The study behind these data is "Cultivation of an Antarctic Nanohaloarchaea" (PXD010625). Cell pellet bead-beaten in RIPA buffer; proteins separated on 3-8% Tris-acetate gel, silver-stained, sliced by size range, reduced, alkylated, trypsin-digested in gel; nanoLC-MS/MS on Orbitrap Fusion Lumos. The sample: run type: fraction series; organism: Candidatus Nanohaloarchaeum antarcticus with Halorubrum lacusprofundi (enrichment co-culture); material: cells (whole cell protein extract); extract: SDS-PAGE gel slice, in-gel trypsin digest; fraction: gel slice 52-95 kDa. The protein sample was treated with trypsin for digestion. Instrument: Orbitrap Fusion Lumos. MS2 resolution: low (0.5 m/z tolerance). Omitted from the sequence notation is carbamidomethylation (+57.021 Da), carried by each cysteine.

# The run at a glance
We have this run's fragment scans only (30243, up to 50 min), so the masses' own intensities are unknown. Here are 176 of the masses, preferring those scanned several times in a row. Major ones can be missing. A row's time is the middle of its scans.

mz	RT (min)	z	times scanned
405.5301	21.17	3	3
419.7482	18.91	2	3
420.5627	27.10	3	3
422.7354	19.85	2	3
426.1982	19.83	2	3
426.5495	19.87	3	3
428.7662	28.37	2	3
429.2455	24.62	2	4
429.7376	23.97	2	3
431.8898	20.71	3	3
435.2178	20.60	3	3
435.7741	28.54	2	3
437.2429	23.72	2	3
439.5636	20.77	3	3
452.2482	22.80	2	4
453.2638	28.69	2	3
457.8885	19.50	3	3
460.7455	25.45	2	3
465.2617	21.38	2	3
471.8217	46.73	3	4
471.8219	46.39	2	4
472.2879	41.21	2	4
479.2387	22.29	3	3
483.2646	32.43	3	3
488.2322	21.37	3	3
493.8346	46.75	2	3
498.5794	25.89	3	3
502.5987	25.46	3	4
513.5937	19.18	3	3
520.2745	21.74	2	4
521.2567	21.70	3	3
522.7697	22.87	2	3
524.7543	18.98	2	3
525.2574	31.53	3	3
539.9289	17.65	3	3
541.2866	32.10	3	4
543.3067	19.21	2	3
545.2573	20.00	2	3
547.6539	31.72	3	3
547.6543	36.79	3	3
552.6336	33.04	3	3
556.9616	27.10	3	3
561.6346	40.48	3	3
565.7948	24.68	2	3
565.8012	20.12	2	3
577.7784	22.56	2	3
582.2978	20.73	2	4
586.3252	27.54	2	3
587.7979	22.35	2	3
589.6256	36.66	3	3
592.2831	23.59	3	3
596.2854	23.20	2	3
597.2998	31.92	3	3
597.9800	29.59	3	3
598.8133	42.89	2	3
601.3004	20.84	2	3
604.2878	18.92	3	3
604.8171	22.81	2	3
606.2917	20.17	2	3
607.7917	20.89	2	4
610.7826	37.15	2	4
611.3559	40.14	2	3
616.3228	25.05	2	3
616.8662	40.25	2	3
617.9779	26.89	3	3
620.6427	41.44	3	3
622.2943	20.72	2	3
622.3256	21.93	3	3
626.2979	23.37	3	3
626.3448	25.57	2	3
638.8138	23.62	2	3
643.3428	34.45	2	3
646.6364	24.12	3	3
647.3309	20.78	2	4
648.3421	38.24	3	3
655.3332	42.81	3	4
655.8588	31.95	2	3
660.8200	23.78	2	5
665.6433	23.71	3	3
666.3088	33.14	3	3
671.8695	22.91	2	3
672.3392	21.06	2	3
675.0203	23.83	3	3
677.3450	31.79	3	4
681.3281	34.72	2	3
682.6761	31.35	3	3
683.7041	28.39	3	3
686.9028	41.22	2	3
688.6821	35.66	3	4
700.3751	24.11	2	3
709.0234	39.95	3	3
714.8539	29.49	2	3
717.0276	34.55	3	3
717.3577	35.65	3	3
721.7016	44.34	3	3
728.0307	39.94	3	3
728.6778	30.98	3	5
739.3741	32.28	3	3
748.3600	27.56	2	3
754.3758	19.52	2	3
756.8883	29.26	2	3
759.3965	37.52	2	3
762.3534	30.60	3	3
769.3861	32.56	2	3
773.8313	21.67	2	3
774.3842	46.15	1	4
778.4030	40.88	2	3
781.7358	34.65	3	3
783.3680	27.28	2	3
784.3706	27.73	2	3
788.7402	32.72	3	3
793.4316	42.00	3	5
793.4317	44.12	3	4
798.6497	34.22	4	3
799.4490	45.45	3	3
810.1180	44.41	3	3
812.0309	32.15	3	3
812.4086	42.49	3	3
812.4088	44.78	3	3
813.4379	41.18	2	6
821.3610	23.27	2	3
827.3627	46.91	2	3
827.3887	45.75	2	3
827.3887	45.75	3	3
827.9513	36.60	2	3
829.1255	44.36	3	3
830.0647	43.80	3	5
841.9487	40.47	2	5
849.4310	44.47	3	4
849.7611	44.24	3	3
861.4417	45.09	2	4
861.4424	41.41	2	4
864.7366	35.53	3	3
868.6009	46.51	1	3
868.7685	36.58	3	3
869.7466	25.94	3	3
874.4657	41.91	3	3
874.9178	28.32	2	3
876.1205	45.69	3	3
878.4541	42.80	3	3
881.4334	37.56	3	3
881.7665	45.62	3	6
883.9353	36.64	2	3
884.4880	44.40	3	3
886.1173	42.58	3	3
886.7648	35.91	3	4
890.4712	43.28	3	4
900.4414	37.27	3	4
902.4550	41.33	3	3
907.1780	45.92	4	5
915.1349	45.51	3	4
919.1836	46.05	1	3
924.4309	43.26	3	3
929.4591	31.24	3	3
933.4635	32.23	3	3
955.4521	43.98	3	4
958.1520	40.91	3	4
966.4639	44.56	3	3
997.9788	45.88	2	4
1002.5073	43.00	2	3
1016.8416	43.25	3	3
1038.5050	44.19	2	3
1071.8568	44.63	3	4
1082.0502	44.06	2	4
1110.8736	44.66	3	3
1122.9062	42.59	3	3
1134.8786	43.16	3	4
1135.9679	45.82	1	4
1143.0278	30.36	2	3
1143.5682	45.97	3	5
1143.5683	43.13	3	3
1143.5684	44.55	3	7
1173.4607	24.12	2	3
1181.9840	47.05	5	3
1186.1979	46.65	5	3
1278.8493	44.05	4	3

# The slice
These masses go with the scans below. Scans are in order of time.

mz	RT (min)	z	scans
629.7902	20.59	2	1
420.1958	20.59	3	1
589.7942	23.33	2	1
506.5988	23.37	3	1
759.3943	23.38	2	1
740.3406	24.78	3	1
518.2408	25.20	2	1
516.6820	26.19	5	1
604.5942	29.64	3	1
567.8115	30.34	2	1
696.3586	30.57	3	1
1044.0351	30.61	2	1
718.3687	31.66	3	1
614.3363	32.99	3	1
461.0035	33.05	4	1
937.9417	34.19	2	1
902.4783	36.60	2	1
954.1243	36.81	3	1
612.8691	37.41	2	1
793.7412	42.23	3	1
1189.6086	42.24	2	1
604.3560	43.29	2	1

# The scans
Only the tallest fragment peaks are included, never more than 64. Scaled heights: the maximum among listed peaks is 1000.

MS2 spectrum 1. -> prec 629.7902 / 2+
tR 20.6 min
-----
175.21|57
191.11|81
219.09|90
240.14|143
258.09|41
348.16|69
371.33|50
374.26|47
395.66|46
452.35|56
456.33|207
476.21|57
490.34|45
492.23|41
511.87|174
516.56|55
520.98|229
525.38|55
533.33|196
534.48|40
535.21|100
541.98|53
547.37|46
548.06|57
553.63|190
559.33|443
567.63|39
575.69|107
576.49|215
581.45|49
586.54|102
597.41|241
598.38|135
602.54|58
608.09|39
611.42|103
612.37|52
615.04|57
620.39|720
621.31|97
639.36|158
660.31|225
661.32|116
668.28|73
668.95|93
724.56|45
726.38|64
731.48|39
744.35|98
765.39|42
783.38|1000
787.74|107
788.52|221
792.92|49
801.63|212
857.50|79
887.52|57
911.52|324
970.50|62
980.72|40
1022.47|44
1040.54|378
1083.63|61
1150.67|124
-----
What each peak is: 175.21 y1+ +R, 533.33 y5+, 620.39 y6+ +S, 783.38 y7+ +Y, 911.52 y8+ +K, 456.33 y8++, 1040.54 y9+ +E, 520.98 y9++, 586.54 y10++ +M, 219.09 b2+ +SM, 348.16 b3+ +E, 639.36 b5+ +KY, 726.38 b6+ +S, 1022.47 y9-H2O+, 511.87 y9-H2O++, 191.11 a2+, 534.48 y5+ M+1
Peptide candidates:
1) SMEKYSGTAER: 99%

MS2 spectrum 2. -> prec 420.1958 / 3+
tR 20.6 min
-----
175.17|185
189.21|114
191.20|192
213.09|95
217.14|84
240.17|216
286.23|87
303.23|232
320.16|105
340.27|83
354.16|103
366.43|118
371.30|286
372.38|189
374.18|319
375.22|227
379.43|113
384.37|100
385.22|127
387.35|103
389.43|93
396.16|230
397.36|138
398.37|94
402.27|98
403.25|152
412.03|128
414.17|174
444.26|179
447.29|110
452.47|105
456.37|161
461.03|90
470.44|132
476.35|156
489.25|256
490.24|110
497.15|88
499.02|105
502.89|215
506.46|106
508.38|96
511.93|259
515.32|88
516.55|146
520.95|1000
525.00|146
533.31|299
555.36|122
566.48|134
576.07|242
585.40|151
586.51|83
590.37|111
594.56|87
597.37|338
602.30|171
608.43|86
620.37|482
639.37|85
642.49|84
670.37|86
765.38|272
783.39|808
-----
Same neutral mass as scan 1, in a different charge state and at about the same time. The peaks in common include that scan's b5+, y1+, y5+, y6+, y8++ and y9++.
What each peak is: 175.17 y1+ +R, 375.22 y3+ +AE, 533.31 y5+ +GT, 620.37 y6+ +S, 456.37 y8++ +KY, 520.95 y9++ +E, 639.37 b5+, 286.23 y2-H2O+, 320.16 a3+ or b5++, 476.35 y4+ or b4+, 765.38 b7-H2O+ or y7-H2O+, 783.39 y7+ or b7+
Peptide candidates:
1) SMEKYSGTAER: 99%

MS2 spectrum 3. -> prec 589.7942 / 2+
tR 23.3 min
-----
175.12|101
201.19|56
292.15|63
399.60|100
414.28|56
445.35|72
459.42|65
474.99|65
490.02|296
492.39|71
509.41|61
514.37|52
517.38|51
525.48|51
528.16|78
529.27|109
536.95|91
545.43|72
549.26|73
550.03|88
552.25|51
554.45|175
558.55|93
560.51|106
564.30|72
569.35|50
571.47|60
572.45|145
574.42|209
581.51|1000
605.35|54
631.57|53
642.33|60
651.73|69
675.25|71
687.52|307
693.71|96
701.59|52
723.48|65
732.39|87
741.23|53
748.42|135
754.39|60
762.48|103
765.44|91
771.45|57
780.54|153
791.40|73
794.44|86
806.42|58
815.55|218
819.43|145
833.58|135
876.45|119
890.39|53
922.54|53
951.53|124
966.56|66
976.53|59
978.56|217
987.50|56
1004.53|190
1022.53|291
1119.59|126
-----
What each peak is: 175.12 y1+ +R, 545.43 y5+, 765.44 y7+ +GY, 951.53 y8+ +W, 1022.53 y9+ +A, 748.42 b6+, 819.43 b7+ +A, 876.45 b8+ +G, 1004.53 b9+ +Q, 987.50 b9-NH3+, 791.40 a7+, 976.53 a9+
Peptide candidates:
1) RAWGYNAGQR: 98%

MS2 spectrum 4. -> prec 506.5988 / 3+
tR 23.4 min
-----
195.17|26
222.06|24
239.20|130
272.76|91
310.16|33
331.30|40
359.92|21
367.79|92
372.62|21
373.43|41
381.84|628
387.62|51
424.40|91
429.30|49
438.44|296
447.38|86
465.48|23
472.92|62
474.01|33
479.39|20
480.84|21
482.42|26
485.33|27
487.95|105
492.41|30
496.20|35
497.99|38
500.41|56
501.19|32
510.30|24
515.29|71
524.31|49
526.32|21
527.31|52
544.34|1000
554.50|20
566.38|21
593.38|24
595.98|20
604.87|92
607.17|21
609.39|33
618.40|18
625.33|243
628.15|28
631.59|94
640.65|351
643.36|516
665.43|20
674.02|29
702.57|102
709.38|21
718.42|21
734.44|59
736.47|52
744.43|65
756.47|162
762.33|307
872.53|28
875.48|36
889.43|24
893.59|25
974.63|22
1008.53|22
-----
What each peak is: 544.34 y5+, 272.76 y5++, 643.36 y6+ +V, 756.47 y7+ +I, 893.59 y8+ +H, 1008.53 y9+ +D, 554.50 y10++ +V, 604.87 y11++ +T, 640.65 y12++ +A, 239.20 b2+ +TH, 310.16 b3+ +A, 510.30 b5+ +TV, 625.33 b6+ +D, 762.33 b7+ +H, 381.84 b7++, 875.48 b8+ +I, 974.63 b9+ +V, 487.95 b9++, 526.32 y5-H2O+, 631.59 y12-H2O++, 438.44 b8++ or y8-H2O++, 447.38 y8++ or y4+
Peptide candidates:
1) THATVDHIVPTGNR: 99%

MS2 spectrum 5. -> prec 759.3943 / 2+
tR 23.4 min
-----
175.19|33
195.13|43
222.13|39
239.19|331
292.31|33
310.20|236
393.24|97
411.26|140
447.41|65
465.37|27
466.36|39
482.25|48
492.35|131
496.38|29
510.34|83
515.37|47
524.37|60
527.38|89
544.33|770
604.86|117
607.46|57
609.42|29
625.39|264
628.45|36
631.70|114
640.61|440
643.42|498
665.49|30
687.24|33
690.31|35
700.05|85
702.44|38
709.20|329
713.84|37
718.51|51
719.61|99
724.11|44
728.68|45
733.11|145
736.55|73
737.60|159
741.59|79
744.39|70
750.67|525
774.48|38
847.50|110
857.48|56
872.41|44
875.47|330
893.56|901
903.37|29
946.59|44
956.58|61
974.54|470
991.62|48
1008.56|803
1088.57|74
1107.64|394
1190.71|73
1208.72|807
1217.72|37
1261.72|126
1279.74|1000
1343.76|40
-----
Same neutral mass as scan 4, in a different charge state and at about the same time. The peaks in common include scan 4's b8+, b9+, y5+, y6+, y8+, y9+, y11++ and y12++.
What each peak is: 175.19 y1+ +R, 544.33 y5+, 643.42 y6+ +V, 893.56 y8+ +HI, 1008.56 y9+ +D, 1107.64 y10+ +V, 1208.72 y11+ +T, 604.86 y11++, 1279.74 y12+ +A, 640.61 y12++, 709.20 y13++ +H, 239.19 b2+ +TH, 310.20 b3+ +A, 411.26 b4+ +T, 510.34 b5+ +V, 625.39 b6+ +D, 875.47 b8+ +HI, 974.54 b9+ +V, 1343.76 b13+, 991.62 y9-NH3+, 1190.71 y11-H2O+, 1261.72 y12-H2O+, 700.05 y13-H2O++, 222.13 b2-NH3+, 292.31 b3-H2O+, 393.24 b4-H2O+, 492.35 b5-H2O+, 607.46 b6-H2O+, 744.39 b7-H2O+, 857.48 b8-H2O+, 956.58 b9-H2O+, 482.25 a5+, 847.50 a8+, 946.59 a9+, 527.38 y5-NH3+ or b10-H2O++, 750.67 p-H2O++
Peptide candidates:
1) THATVDHIVPTGNR: 99%

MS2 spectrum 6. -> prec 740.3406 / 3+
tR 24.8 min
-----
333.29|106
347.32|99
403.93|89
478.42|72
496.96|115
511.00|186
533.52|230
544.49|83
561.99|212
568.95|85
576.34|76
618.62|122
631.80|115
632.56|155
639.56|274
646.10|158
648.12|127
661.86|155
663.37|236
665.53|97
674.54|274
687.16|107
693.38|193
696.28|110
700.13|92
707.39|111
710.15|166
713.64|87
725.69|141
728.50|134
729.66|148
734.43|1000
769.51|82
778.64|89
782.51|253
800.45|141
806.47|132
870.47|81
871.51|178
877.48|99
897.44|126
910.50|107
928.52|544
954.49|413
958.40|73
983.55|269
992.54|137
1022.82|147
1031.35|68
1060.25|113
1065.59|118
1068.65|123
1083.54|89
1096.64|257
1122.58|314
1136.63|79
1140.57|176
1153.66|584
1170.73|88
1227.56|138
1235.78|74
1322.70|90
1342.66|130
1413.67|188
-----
What each peak is: 576.34 y5+, 663.37 y6+ +S, 734.43 y7+ +A, 897.44 y8+ +Y, 954.49 y9+ +G, 1083.54 y10+ +E, 1140.57 y11+ +G, 1227.56 y12+ +S, 1342.66 y13+ +D, 1413.67 y14+ +A, 707.39 y14++, 693.38 b6+, 347.32 b6++, 806.47 b7+ +I, 403.93 b7++, 992.54 b9+ +AD, 496.96 b9++, 1136.63 b11+ +SG, 568.95 b11++, 1322.70 b13+ +EG, 661.86 b13++, 1122.58 y11-H2O+, 561.99 y11-H2O++, 877.48 y17++ or b8+
Peptide candidates:
1) HRN[Deamidated]GNIIADSGEGYASESNAR: 75%
2) HRNGN[Deamidated]IIADSGEGYASESNAR: 15%
3) HR[Deamidated]NGNIIADSGEGYASESNAR: 10%
The site of the modification is ambiguous.

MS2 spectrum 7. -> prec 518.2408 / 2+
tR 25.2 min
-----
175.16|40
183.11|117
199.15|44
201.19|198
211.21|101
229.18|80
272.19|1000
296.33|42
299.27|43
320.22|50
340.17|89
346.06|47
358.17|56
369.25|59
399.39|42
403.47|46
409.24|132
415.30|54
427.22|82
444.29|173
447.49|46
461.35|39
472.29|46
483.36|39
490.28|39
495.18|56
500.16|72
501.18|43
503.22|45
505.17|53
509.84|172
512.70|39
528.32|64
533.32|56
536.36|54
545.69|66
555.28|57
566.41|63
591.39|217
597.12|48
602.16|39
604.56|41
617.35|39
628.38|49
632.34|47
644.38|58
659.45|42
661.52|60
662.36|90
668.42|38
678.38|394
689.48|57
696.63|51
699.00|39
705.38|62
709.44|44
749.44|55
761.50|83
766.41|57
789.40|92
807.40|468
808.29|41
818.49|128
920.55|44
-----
What each peak is: 175.16 y1+ +R, 272.19 y2+ +P, 444.29 y4+ +GD, 591.39 y5+ +F, 678.38 y6+ +S, 807.40 y7+ +E, 229.18 b2+ +EV, 358.17 b3+ +E, 369.25 y3-H2O+, 789.40 y7-H2O+, 211.21 b2-H2O+, 340.17 b3-H2O+, 201.19 a2+, 427.22 b4-H2O+ or y4-NH3+, 808.29 y7+ M+1
Peptide candidates:
1) EVESFGDPR: 95%

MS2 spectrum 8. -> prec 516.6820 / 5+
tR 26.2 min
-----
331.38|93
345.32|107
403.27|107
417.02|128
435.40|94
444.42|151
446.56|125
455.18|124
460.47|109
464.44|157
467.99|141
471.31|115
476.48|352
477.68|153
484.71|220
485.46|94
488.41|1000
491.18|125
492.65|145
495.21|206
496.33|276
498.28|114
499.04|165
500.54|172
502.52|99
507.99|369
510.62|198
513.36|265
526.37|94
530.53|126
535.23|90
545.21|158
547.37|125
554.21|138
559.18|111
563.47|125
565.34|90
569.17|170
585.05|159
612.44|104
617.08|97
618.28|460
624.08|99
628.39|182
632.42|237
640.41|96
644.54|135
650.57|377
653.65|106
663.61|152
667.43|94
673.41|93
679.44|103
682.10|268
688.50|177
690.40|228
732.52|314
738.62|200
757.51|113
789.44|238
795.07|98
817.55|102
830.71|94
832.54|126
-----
What each peak is: 444.42 y4+, 545.21 y5+ +T, 632.42 y6+ +S, 817.55 y8+ +GK, 653.65 y12++, 682.10 y13++ +G, 738.62 y14++ +I, 795.07 y15++ +I, 830.71 y16++ +A, 565.34 b5+
Peptide candidates:
1) SDKPHQNLAIIGHVDHGKSTLVGR: 99%

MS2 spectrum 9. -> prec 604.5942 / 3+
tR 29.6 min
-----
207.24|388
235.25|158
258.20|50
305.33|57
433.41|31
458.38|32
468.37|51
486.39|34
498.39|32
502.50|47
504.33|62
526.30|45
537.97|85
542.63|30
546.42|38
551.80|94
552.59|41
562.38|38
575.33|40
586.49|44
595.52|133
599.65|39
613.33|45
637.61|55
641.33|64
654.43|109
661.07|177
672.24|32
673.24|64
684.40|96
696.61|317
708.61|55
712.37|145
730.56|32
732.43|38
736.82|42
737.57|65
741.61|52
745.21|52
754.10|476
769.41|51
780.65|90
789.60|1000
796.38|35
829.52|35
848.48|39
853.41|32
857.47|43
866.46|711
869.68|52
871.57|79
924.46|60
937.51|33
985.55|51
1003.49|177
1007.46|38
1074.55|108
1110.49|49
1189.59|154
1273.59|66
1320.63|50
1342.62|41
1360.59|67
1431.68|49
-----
What each peak is: 305.33 y3+ +SAK, 468.37 y4+ +Y, 654.43 y5+ +W, 769.41 y6+ +D, 866.46 y7+ +P, 1003.49 y8+ +H, 502.50 y8++, 1074.55 y9+ +A, 537.97 y9++, 1189.59 y10+ +D, 595.52 y10++, 1320.63 y11+ +M, 661.07 y11++, 696.61 y12++ +A, 754.10 y13++ +D, 789.60 y14++ +A, 235.25 b2+ +AY, 848.48 y7-H2O+, 985.55 y8-H2O+, 780.65 y14-H2O++, 207.24 a2+
Peptide candidates:
1) AYADAMDAHPDWYSAK: 99%

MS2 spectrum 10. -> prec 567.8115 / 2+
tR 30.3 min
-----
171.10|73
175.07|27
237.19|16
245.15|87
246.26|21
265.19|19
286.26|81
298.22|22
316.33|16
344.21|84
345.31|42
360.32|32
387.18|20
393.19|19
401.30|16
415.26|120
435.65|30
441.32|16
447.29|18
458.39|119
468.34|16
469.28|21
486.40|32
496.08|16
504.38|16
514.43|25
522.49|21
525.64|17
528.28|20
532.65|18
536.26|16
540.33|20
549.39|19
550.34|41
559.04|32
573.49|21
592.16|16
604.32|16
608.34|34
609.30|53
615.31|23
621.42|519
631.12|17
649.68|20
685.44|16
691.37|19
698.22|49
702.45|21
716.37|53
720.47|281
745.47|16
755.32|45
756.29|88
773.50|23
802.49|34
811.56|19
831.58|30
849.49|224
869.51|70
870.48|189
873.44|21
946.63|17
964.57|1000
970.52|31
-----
What each peak is: 175.07 y1+ +R, 345.31 y3+ +VA, 458.39 y4+ +I, 621.42 y5+ +Y, 720.47 y6+ +V, 849.49 y7+ +E, 964.57 y8+ +D, 171.10 b2+ +AV, 286.26 b3+ +D, 415.26 b4+ +E, 514.43 b5+ +V, 702.45 y6-H2O+, 831.58 y7-H2O+, 486.40 a5+, 559.04 p-H2O++
Peptide candidates:
1) AVDEVYIVAR: 99%

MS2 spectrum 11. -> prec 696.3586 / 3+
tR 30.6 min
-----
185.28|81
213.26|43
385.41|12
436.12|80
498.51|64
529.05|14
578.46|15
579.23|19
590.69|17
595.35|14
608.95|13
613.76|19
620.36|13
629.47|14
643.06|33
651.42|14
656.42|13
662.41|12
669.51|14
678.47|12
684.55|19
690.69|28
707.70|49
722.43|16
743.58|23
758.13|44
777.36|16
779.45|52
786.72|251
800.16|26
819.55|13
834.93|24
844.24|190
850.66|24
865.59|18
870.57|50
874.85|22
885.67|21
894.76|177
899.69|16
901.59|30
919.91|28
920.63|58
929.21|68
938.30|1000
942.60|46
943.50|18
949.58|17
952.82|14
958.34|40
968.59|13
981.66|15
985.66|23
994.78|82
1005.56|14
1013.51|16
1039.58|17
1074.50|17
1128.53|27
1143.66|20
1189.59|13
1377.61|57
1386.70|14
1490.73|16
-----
What each peak is: 498.51 y4+, 870.57 y7+ +TRD, 436.12 y7++, 985.66 y8+ +D, 643.06 y11++ +EVA, 707.70 y12++ +E, 758.13 y13++ +T, 844.24 y15++ +DG, 894.76 y16++ +T, 938.30 y17++ +S, 994.78 y18++ +L, 213.26 b2+ +VL, 834.93 y15-H2O++, 885.67 y16-H2O++, 929.21 y17-H2O++, 185.28 a2+, 786.72 y14++ or b15-H2O++, 690.69 p-H2O+++
Peptide candidates:
1) VLSTDGTEEVADTRDLPIR: 99%

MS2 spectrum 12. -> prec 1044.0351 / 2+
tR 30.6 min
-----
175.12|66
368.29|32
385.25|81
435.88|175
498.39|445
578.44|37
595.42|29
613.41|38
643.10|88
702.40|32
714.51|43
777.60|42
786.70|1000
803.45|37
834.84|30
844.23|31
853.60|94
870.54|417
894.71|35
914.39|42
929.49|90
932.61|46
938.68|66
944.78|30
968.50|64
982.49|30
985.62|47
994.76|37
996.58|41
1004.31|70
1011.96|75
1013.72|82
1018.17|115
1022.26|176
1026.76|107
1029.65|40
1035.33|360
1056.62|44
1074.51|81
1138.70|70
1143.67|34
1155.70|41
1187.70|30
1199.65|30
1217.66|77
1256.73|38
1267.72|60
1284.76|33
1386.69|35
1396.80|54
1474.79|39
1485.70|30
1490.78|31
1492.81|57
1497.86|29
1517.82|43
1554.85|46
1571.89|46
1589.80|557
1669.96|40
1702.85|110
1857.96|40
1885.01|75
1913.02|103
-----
Same neutral mass as scan 11, in a different charge state and at about the same time. Shared peaks include scan 11's y4+, y7+, y8+, y11++, y16++ and y18++.
What each peak is: 175.12 y1+ +R, 385.25 y3+ +PI, 498.39 y4+ +L, 613.41 y5+ +D, 870.54 y7+ +TR, 985.62 y8+ +D, 1056.62 y9+ +A, 1155.70 y10+ +V, 578.44 y10++, 1284.76 y11+ +E, 643.10 y11++, 1571.89 y14+ +GTE, 786.70 y14++, 894.71 y16++ +TD, 994.76 y18++ +LS, 803.45 b8+, 932.61 b9+ +E, 1217.66 b12+ +VAD, 1474.79 b14+ +TR, 1589.80 b15+ +D, 1702.85 b16+ +L, 1913.02 b18+ +PI, 368.29 y3-NH3+, 595.42 y5-H2O+, 853.60 y7-NH3+, 968.50 y8-NH3+, 1138.70 y10-NH3+, 1267.72 y11-NH3+, 1396.80 y12-NH3+, 1497.86 y13-NH3+, 1554.85 y14-NH3+, 1669.96 y15-NH3+, 1857.96 y17-NH3+, 914.39 b9-H2O+, 1199.65 b12-H2O+, 1074.51 a11+, 1885.01 a18+, 1035.33 p-H2O++
Peptide candidates:
1) VLSTDGTEEVADTRDLPIR: 99%

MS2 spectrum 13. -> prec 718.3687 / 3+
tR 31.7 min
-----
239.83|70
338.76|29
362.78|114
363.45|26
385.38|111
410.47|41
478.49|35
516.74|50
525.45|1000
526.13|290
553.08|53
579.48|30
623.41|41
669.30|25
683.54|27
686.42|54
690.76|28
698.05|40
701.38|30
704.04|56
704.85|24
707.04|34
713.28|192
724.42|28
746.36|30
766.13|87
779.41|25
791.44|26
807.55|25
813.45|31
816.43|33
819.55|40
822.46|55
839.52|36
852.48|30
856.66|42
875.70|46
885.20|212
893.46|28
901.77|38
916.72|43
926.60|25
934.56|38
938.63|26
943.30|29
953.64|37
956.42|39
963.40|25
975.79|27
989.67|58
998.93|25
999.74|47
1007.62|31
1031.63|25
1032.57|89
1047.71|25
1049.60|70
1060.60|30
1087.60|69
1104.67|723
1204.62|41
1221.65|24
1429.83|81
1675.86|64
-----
What each peak is: 478.49 y3+ +RFR, 239.83 y3++, 724.42 y5+ +MD, 362.78 y5++, 839.52 y6+ +D, 1049.60 y8+ +PI, 525.45 y8++, 1221.65 y10+ +GD, 766.13 y13++ +PVI, 816.43 y14++ +T, 885.20 y15++ +H, 385.38 b3+ +RLD, 623.41 b5+ +HT, 819.55 b7+ +PV, 410.47 b7++, 989.67 b9+ +IG, 1104.67 b10+ +D, 553.08 b10++, 1429.83 b13+ +PID, 1675.86 b15+ +MD, 916.72 b16++ +R, 822.46 y6-NH3+, 934.56 y7-H2O+, 1031.63 y8-H2O+, 1032.57 y8-NH3+, 1204.62 y10-NH3+, 1087.60 b10-NH3+
Peptide candidates:
1) RLDHTPVIGDPIDMDRFR: 99%

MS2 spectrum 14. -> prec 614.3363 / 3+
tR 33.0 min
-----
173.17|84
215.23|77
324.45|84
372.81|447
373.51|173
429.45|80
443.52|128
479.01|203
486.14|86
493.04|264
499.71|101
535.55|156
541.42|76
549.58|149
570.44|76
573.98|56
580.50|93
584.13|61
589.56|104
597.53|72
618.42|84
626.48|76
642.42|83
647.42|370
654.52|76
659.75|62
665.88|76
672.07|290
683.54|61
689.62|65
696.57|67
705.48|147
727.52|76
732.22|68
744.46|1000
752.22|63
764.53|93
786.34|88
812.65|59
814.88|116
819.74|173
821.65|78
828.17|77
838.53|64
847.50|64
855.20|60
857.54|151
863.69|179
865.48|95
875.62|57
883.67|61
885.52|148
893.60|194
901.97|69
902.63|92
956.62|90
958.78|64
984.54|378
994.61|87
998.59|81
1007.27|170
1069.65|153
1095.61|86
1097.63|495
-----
What each peak is: 647.42 y5+, 324.45 y5++, 744.46 y6+ +P, 372.81 y6++, 857.54 y7+ +I, 429.45 y7++, 956.62 y8+ +V, 479.01 y8++, 173.17 b2+ +GD, 786.34 b7+, 885.52 b8+ +V, 443.52 b8++, 984.54 b9+ +V, 493.04 b9++, 1097.63 b10+ +I, 549.58 b10++, 883.67 y15-H2O++
Peptide candidates:
1) GDEKRAEVVIPPFIDR: 90%

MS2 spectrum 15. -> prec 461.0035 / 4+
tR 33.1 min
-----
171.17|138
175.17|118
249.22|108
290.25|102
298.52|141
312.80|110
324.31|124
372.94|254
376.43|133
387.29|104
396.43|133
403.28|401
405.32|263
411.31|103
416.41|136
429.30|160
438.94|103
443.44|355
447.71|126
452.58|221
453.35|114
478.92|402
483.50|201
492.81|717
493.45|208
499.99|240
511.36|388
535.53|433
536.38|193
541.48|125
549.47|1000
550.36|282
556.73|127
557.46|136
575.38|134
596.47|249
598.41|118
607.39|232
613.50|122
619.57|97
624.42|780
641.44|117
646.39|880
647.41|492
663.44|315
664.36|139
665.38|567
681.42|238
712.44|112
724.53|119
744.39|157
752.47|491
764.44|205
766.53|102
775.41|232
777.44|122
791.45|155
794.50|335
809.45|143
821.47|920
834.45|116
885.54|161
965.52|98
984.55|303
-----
Same neutral mass as scan 14, at another charge and at about the same time. Shared peaks include scan 14's b9+, b9++, b10++, y5++, y6+, y6++, y7++ and y8++.
What each peak is: 175.17 y1+ +R, 290.25 y2+ +D, 403.28 y3+ +I, 324.31 y5++ +PF, 744.39 y6+ +P, 372.94 y6++, 429.30 y7++ +I, 478.92 y8++ +V, 885.54 b8+, 443.44 b8++, 984.55 b9+ +V, 492.81 b9++, 549.47 b10++ +I, 646.39 b12++ +PP
Peptide candidates:
1) GDEKRAEVVIPPFIDR: 99%

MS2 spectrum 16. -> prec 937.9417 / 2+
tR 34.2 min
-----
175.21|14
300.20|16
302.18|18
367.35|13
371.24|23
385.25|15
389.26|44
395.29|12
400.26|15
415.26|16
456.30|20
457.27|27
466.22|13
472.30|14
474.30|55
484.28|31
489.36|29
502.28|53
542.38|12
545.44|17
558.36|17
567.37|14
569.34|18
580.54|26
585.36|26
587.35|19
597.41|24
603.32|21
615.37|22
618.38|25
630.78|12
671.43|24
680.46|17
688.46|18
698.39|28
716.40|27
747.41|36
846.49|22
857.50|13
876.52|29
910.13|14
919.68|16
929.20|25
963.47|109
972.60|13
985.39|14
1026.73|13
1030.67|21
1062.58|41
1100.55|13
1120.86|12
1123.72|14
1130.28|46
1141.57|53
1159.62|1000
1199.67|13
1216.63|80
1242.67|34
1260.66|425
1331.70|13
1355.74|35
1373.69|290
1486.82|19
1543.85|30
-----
What each peak is: 489.36 y3+ +WQR, 618.38 y4+ +E, 747.41 y5+ +E, 876.52 y6+ +E, 963.47 y7+ +S, 1062.58 y8+ +V, 1159.62 y9+ +P, 580.54 y9++, 1260.66 y10+ +T, 1373.69 y11+ +L, 1543.85 y13+ +GL, 389.26 b4+, 502.28 b5+ +L, 615.37 b6+ +L, 716.40 b7+ +T, 1141.57 y9-H2O+, 1242.67 y10-H2O+, 1355.74 y11-H2O+, 371.24 b4-H2O+, 484.28 b5-H2O+, 597.41 b6-H2O+, 698.39 b7-H2O+, 474.30 a5+, 929.20 p-H2O++
Peptide candidates:
1) SDEGLLTPVSEEEWQR: 99%

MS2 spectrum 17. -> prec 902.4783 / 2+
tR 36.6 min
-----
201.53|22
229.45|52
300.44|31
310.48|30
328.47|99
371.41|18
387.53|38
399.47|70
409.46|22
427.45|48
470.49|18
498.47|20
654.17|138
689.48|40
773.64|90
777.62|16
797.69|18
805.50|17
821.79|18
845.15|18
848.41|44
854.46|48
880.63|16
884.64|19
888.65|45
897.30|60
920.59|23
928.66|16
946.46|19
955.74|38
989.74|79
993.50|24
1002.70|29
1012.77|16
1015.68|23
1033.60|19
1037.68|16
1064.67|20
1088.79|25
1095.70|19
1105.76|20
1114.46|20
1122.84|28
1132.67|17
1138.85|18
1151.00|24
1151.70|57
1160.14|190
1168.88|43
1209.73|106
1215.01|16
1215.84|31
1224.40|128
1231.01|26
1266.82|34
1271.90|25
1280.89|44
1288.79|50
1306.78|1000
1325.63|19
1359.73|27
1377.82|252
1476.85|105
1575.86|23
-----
What each peak is: 387.53 y3+ +VLR, 773.64 y7+, 989.74 y9+ +TD, 1209.73 y11+ +GY, 1306.78 y12+ +P, 654.17 y12++, 1377.82 y13+ +A, 689.48 y13++, 1476.85 y14+ +V, 1575.86 y15+ +V, 229.45 b2+ +EV, 328.47 b3+ +V, 427.45 b4+ +V, 1288.79 y12-H2O+, 1359.73 y13-H2O+, 310.48 b3-H2O+, 409.46 b4-H2O+, 300.44 a3+, 399.47 a4+
Peptide candidates:
1) EVVVAPGYTDSALDVLR: 99%

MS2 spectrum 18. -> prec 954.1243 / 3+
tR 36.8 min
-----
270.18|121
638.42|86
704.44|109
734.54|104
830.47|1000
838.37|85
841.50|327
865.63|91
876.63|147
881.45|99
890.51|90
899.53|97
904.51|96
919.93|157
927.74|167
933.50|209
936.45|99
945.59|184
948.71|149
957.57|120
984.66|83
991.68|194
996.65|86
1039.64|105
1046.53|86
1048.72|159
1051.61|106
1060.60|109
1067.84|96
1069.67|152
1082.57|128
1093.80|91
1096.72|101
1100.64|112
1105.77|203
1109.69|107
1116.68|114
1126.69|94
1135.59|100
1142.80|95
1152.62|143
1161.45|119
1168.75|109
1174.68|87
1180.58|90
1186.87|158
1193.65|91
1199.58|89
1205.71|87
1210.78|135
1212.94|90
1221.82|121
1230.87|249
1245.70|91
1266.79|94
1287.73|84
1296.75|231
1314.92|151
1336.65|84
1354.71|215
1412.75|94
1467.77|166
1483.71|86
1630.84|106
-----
What each peak is: 830.47 y8+, 945.59 y9+ +D, 1082.57 y10+ +H, 1354.71 y13+ +GSQ, 1467.77 y14+ +L, 734.54 y14++, 876.63 y17++ +NGI, 991.68 y19++ +TE, 1105.77 y21++ +DL, 1230.87 y23++ +SY, 270.18 b3+ +GLV, 1109.69 b10+, 1186.87 b22++, 1096.72 y21-H2O++, 1205.71 b11-H2O+, 1336.65 y13-H2O+ or y25-H2O++
Peptide candidates:
1) GLVMSYDLTENGILGSQHDPPFAEGGR: 99%

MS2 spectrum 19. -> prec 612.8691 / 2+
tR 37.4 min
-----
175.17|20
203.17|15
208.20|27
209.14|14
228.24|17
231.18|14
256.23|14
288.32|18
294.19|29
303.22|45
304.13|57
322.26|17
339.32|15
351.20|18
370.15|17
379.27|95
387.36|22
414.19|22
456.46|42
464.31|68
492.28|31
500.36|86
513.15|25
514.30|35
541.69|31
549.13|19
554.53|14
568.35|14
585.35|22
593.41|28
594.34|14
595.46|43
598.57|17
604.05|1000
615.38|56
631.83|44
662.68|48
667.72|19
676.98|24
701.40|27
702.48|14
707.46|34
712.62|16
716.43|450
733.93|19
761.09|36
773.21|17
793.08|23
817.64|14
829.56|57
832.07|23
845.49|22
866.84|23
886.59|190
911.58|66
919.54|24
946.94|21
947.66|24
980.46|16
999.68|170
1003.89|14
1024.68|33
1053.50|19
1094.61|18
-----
What each peak is: 175.17 y1+ +R, 387.36 y3+ +VL, 500.36 y4+ +L, 615.38 y5+ +D, 716.43 y6+ +T, 829.56 y7+ +I, 886.59 y8+ +G, 999.68 y9+ +L, 208.20 b2-H2O+, 379.27 b4-NH3+, 492.28 b5-NH3+, 593.41 b6-NH3+, 707.46 b7-H2O+, 919.54 b9-H2O+, 604.05 p-H2O++, 594.34 b6-NH3+ M+1
Peptide candidates:
1) QPLGITDLVLR: 99%

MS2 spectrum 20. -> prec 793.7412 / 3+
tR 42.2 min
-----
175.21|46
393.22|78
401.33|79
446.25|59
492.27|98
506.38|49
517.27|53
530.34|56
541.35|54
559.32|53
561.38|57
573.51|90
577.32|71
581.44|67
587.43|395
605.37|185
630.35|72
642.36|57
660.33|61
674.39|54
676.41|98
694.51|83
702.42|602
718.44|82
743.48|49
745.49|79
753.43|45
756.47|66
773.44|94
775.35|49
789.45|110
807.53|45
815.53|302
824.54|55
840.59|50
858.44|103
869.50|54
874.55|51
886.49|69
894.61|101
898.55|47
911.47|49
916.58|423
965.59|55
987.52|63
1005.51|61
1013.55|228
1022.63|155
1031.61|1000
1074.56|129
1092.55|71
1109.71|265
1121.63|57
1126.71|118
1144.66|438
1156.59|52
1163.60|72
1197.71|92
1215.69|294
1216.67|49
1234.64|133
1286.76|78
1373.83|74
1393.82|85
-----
What each peak is: 175.21 y1+ +R, 401.33 y3+ +LI, 530.34 y4+ +E, 587.43 y5+ +G, 702.42 y6+ +D, 815.53 y7+ +L, 916.58 y8+ +T, 1031.61 y9+ +D, 1144.66 y10+ +I, 1215.69 y11+ +A, 1286.76 y12+ +A, 1373.83 y13+ +S, 506.38 b5+, 605.37 b6+ +V, 718.44 b7+ +L, 789.45 b8+ +A, 1005.51 b10+ +SE, 1092.55 b11+ +S, 1163.60 b12+ +A, 1234.64 b13+ +A, 674.39 b14++ +I, 898.55 y8-H2O+, 1013.55 y9-H2O+, 1126.71 y10-H2O+, 1197.71 y11-H2O+, 858.44 b9-H2O+, 987.52 b10-H2O+, 1074.56 b11-H2O+, 573.51 b12-H2O++, 773.44 b16-H2O++, 577.32 a6+
Peptide candidates:
1) IDGGYVLASESAAIDTLDGELIR via the M+1 peak: 99%

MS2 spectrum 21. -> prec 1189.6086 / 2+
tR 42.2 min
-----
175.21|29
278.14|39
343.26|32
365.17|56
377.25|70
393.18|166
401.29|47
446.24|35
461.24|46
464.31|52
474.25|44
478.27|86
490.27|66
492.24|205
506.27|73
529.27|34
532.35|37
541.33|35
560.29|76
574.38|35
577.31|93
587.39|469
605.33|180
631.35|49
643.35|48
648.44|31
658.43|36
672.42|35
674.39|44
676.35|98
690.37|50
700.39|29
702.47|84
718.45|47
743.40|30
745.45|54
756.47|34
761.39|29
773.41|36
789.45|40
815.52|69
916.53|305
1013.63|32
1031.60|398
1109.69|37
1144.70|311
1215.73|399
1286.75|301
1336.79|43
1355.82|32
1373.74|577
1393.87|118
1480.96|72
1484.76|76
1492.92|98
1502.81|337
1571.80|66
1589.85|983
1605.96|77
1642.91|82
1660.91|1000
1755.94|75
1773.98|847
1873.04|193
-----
What each peak is: 175.21 y1+ +R, 401.29 y3+ +LI, 587.39 y5+ +GE, 702.47 y6+ +D, 815.52 y7+ +L, 916.53 y8+ +T, 1031.60 y9+ +D, 1144.70 y10+ +I, 1215.73 y11+ +A, 1286.75 y12+ +A, 1373.74 y13+ +S, 1502.81 y14+ +E, 1589.85 y15+ +S, 1660.91 y16+ +A, 1773.98 y17+ +L, 1873.04 y18+ +V, 343.26 b4+, 506.27 b5+ +Y, 605.33 b6+ +V, 718.45 b7+ +L, 789.45 b8+ +A, 1013.63 y9-H2O+, 1355.82 y13-H2O+, 1484.76 y14-H2O+, 1571.80 y15-H2O+, 1642.91 y16-H2O+, 1755.94 y17-H2O+, 700.39 b7-H2O+, 478.27 a5+, 577.31 a6+, 690.37 a7+, 761.39 a8+
Peptide candidates:
1) IDGGYVLASESAAIDTLDGELIR: 99%

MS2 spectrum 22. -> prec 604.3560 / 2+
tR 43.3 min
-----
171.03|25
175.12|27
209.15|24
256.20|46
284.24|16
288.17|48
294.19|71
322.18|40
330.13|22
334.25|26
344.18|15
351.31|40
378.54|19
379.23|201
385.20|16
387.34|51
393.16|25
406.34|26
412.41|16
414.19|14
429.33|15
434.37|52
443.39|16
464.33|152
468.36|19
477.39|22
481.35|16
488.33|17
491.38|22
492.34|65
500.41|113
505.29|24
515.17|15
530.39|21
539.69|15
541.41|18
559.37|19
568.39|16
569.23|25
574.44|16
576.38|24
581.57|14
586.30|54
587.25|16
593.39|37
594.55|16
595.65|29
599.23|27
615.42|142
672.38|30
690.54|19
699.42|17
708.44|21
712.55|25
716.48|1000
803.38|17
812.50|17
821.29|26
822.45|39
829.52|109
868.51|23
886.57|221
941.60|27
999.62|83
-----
Compared with scan 19, the neutral mass is about 17.03 Da lighter. The peaks in common include that scan's y1+, y3+, y4+, y5+, y6+, y7+, y8+ and y9+.
What each peak is: 175.12 y1+ +R, 288.17 y2+ +L, 387.34 y3+ +V, 500.41 y4+ +L, 615.42 y5+ +D, 716.48 y6+ +T, 829.52 y7+ +I, 886.57 y8+ +G, 999.62 y9+ +L, 209.15 b2+ +[Gln->pyro-Glu]-QP, 322.18 b3+ +L, 379.23 b4+ +G, 492.34 b5+ +I, 593.39 b6+ +T, 708.44 b7+ +D, 868.51 y8-H2O+, 576.38 b6-NH3+, 294.19 a3+, 351.31 a4+, 464.33 a5+, 594.55 b6+ M+1
Peptide candidates:
1) [Gln->pyro-Glu]-QPLGITDLVLR: 99%

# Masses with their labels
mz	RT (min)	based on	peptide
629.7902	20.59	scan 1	SMEKYSGTAER
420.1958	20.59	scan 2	SMEKYSGTAER
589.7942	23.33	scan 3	RAWGYNAGQR
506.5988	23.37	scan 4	THATVDHIVPTGNR
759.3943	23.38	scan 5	THATVDHIVPTGNR
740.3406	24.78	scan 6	HRN[Deamidated]GNIIADSGEGYASESNAR (site uncertain)
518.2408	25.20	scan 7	EVESFGDPR
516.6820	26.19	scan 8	SDKPHQNLAIIGHVDHGKSTLVGR
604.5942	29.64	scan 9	AYADAMDAHPDWYSAK
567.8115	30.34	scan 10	AVDEVYIVAR
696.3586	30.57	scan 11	VLSTDGTEEVADTRDLPIR
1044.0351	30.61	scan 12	VLSTDGTEEVADTRDLPIR
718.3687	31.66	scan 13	RLDHTPVIGDPIDMDRFR
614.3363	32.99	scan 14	GDEKRAEVVIPPFIDR
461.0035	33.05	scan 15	GDEKRAEVVIPPFIDR
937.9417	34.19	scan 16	SDEGLLTPVSEEEWQR
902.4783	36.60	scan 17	EVVVAPGYTDSALDVLR
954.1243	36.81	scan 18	GLVMSYDLTENGILGSQHDPPFAEGGR
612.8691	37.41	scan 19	QPLGITDLVLR
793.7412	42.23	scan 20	IDGGYVLASESAAIDTLDGELIR via the M+1 peak
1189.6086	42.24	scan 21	IDGGYVLASESAAIDTLDGELIR
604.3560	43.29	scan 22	[Gln->pyro-Glu]-QPLGITDLVLR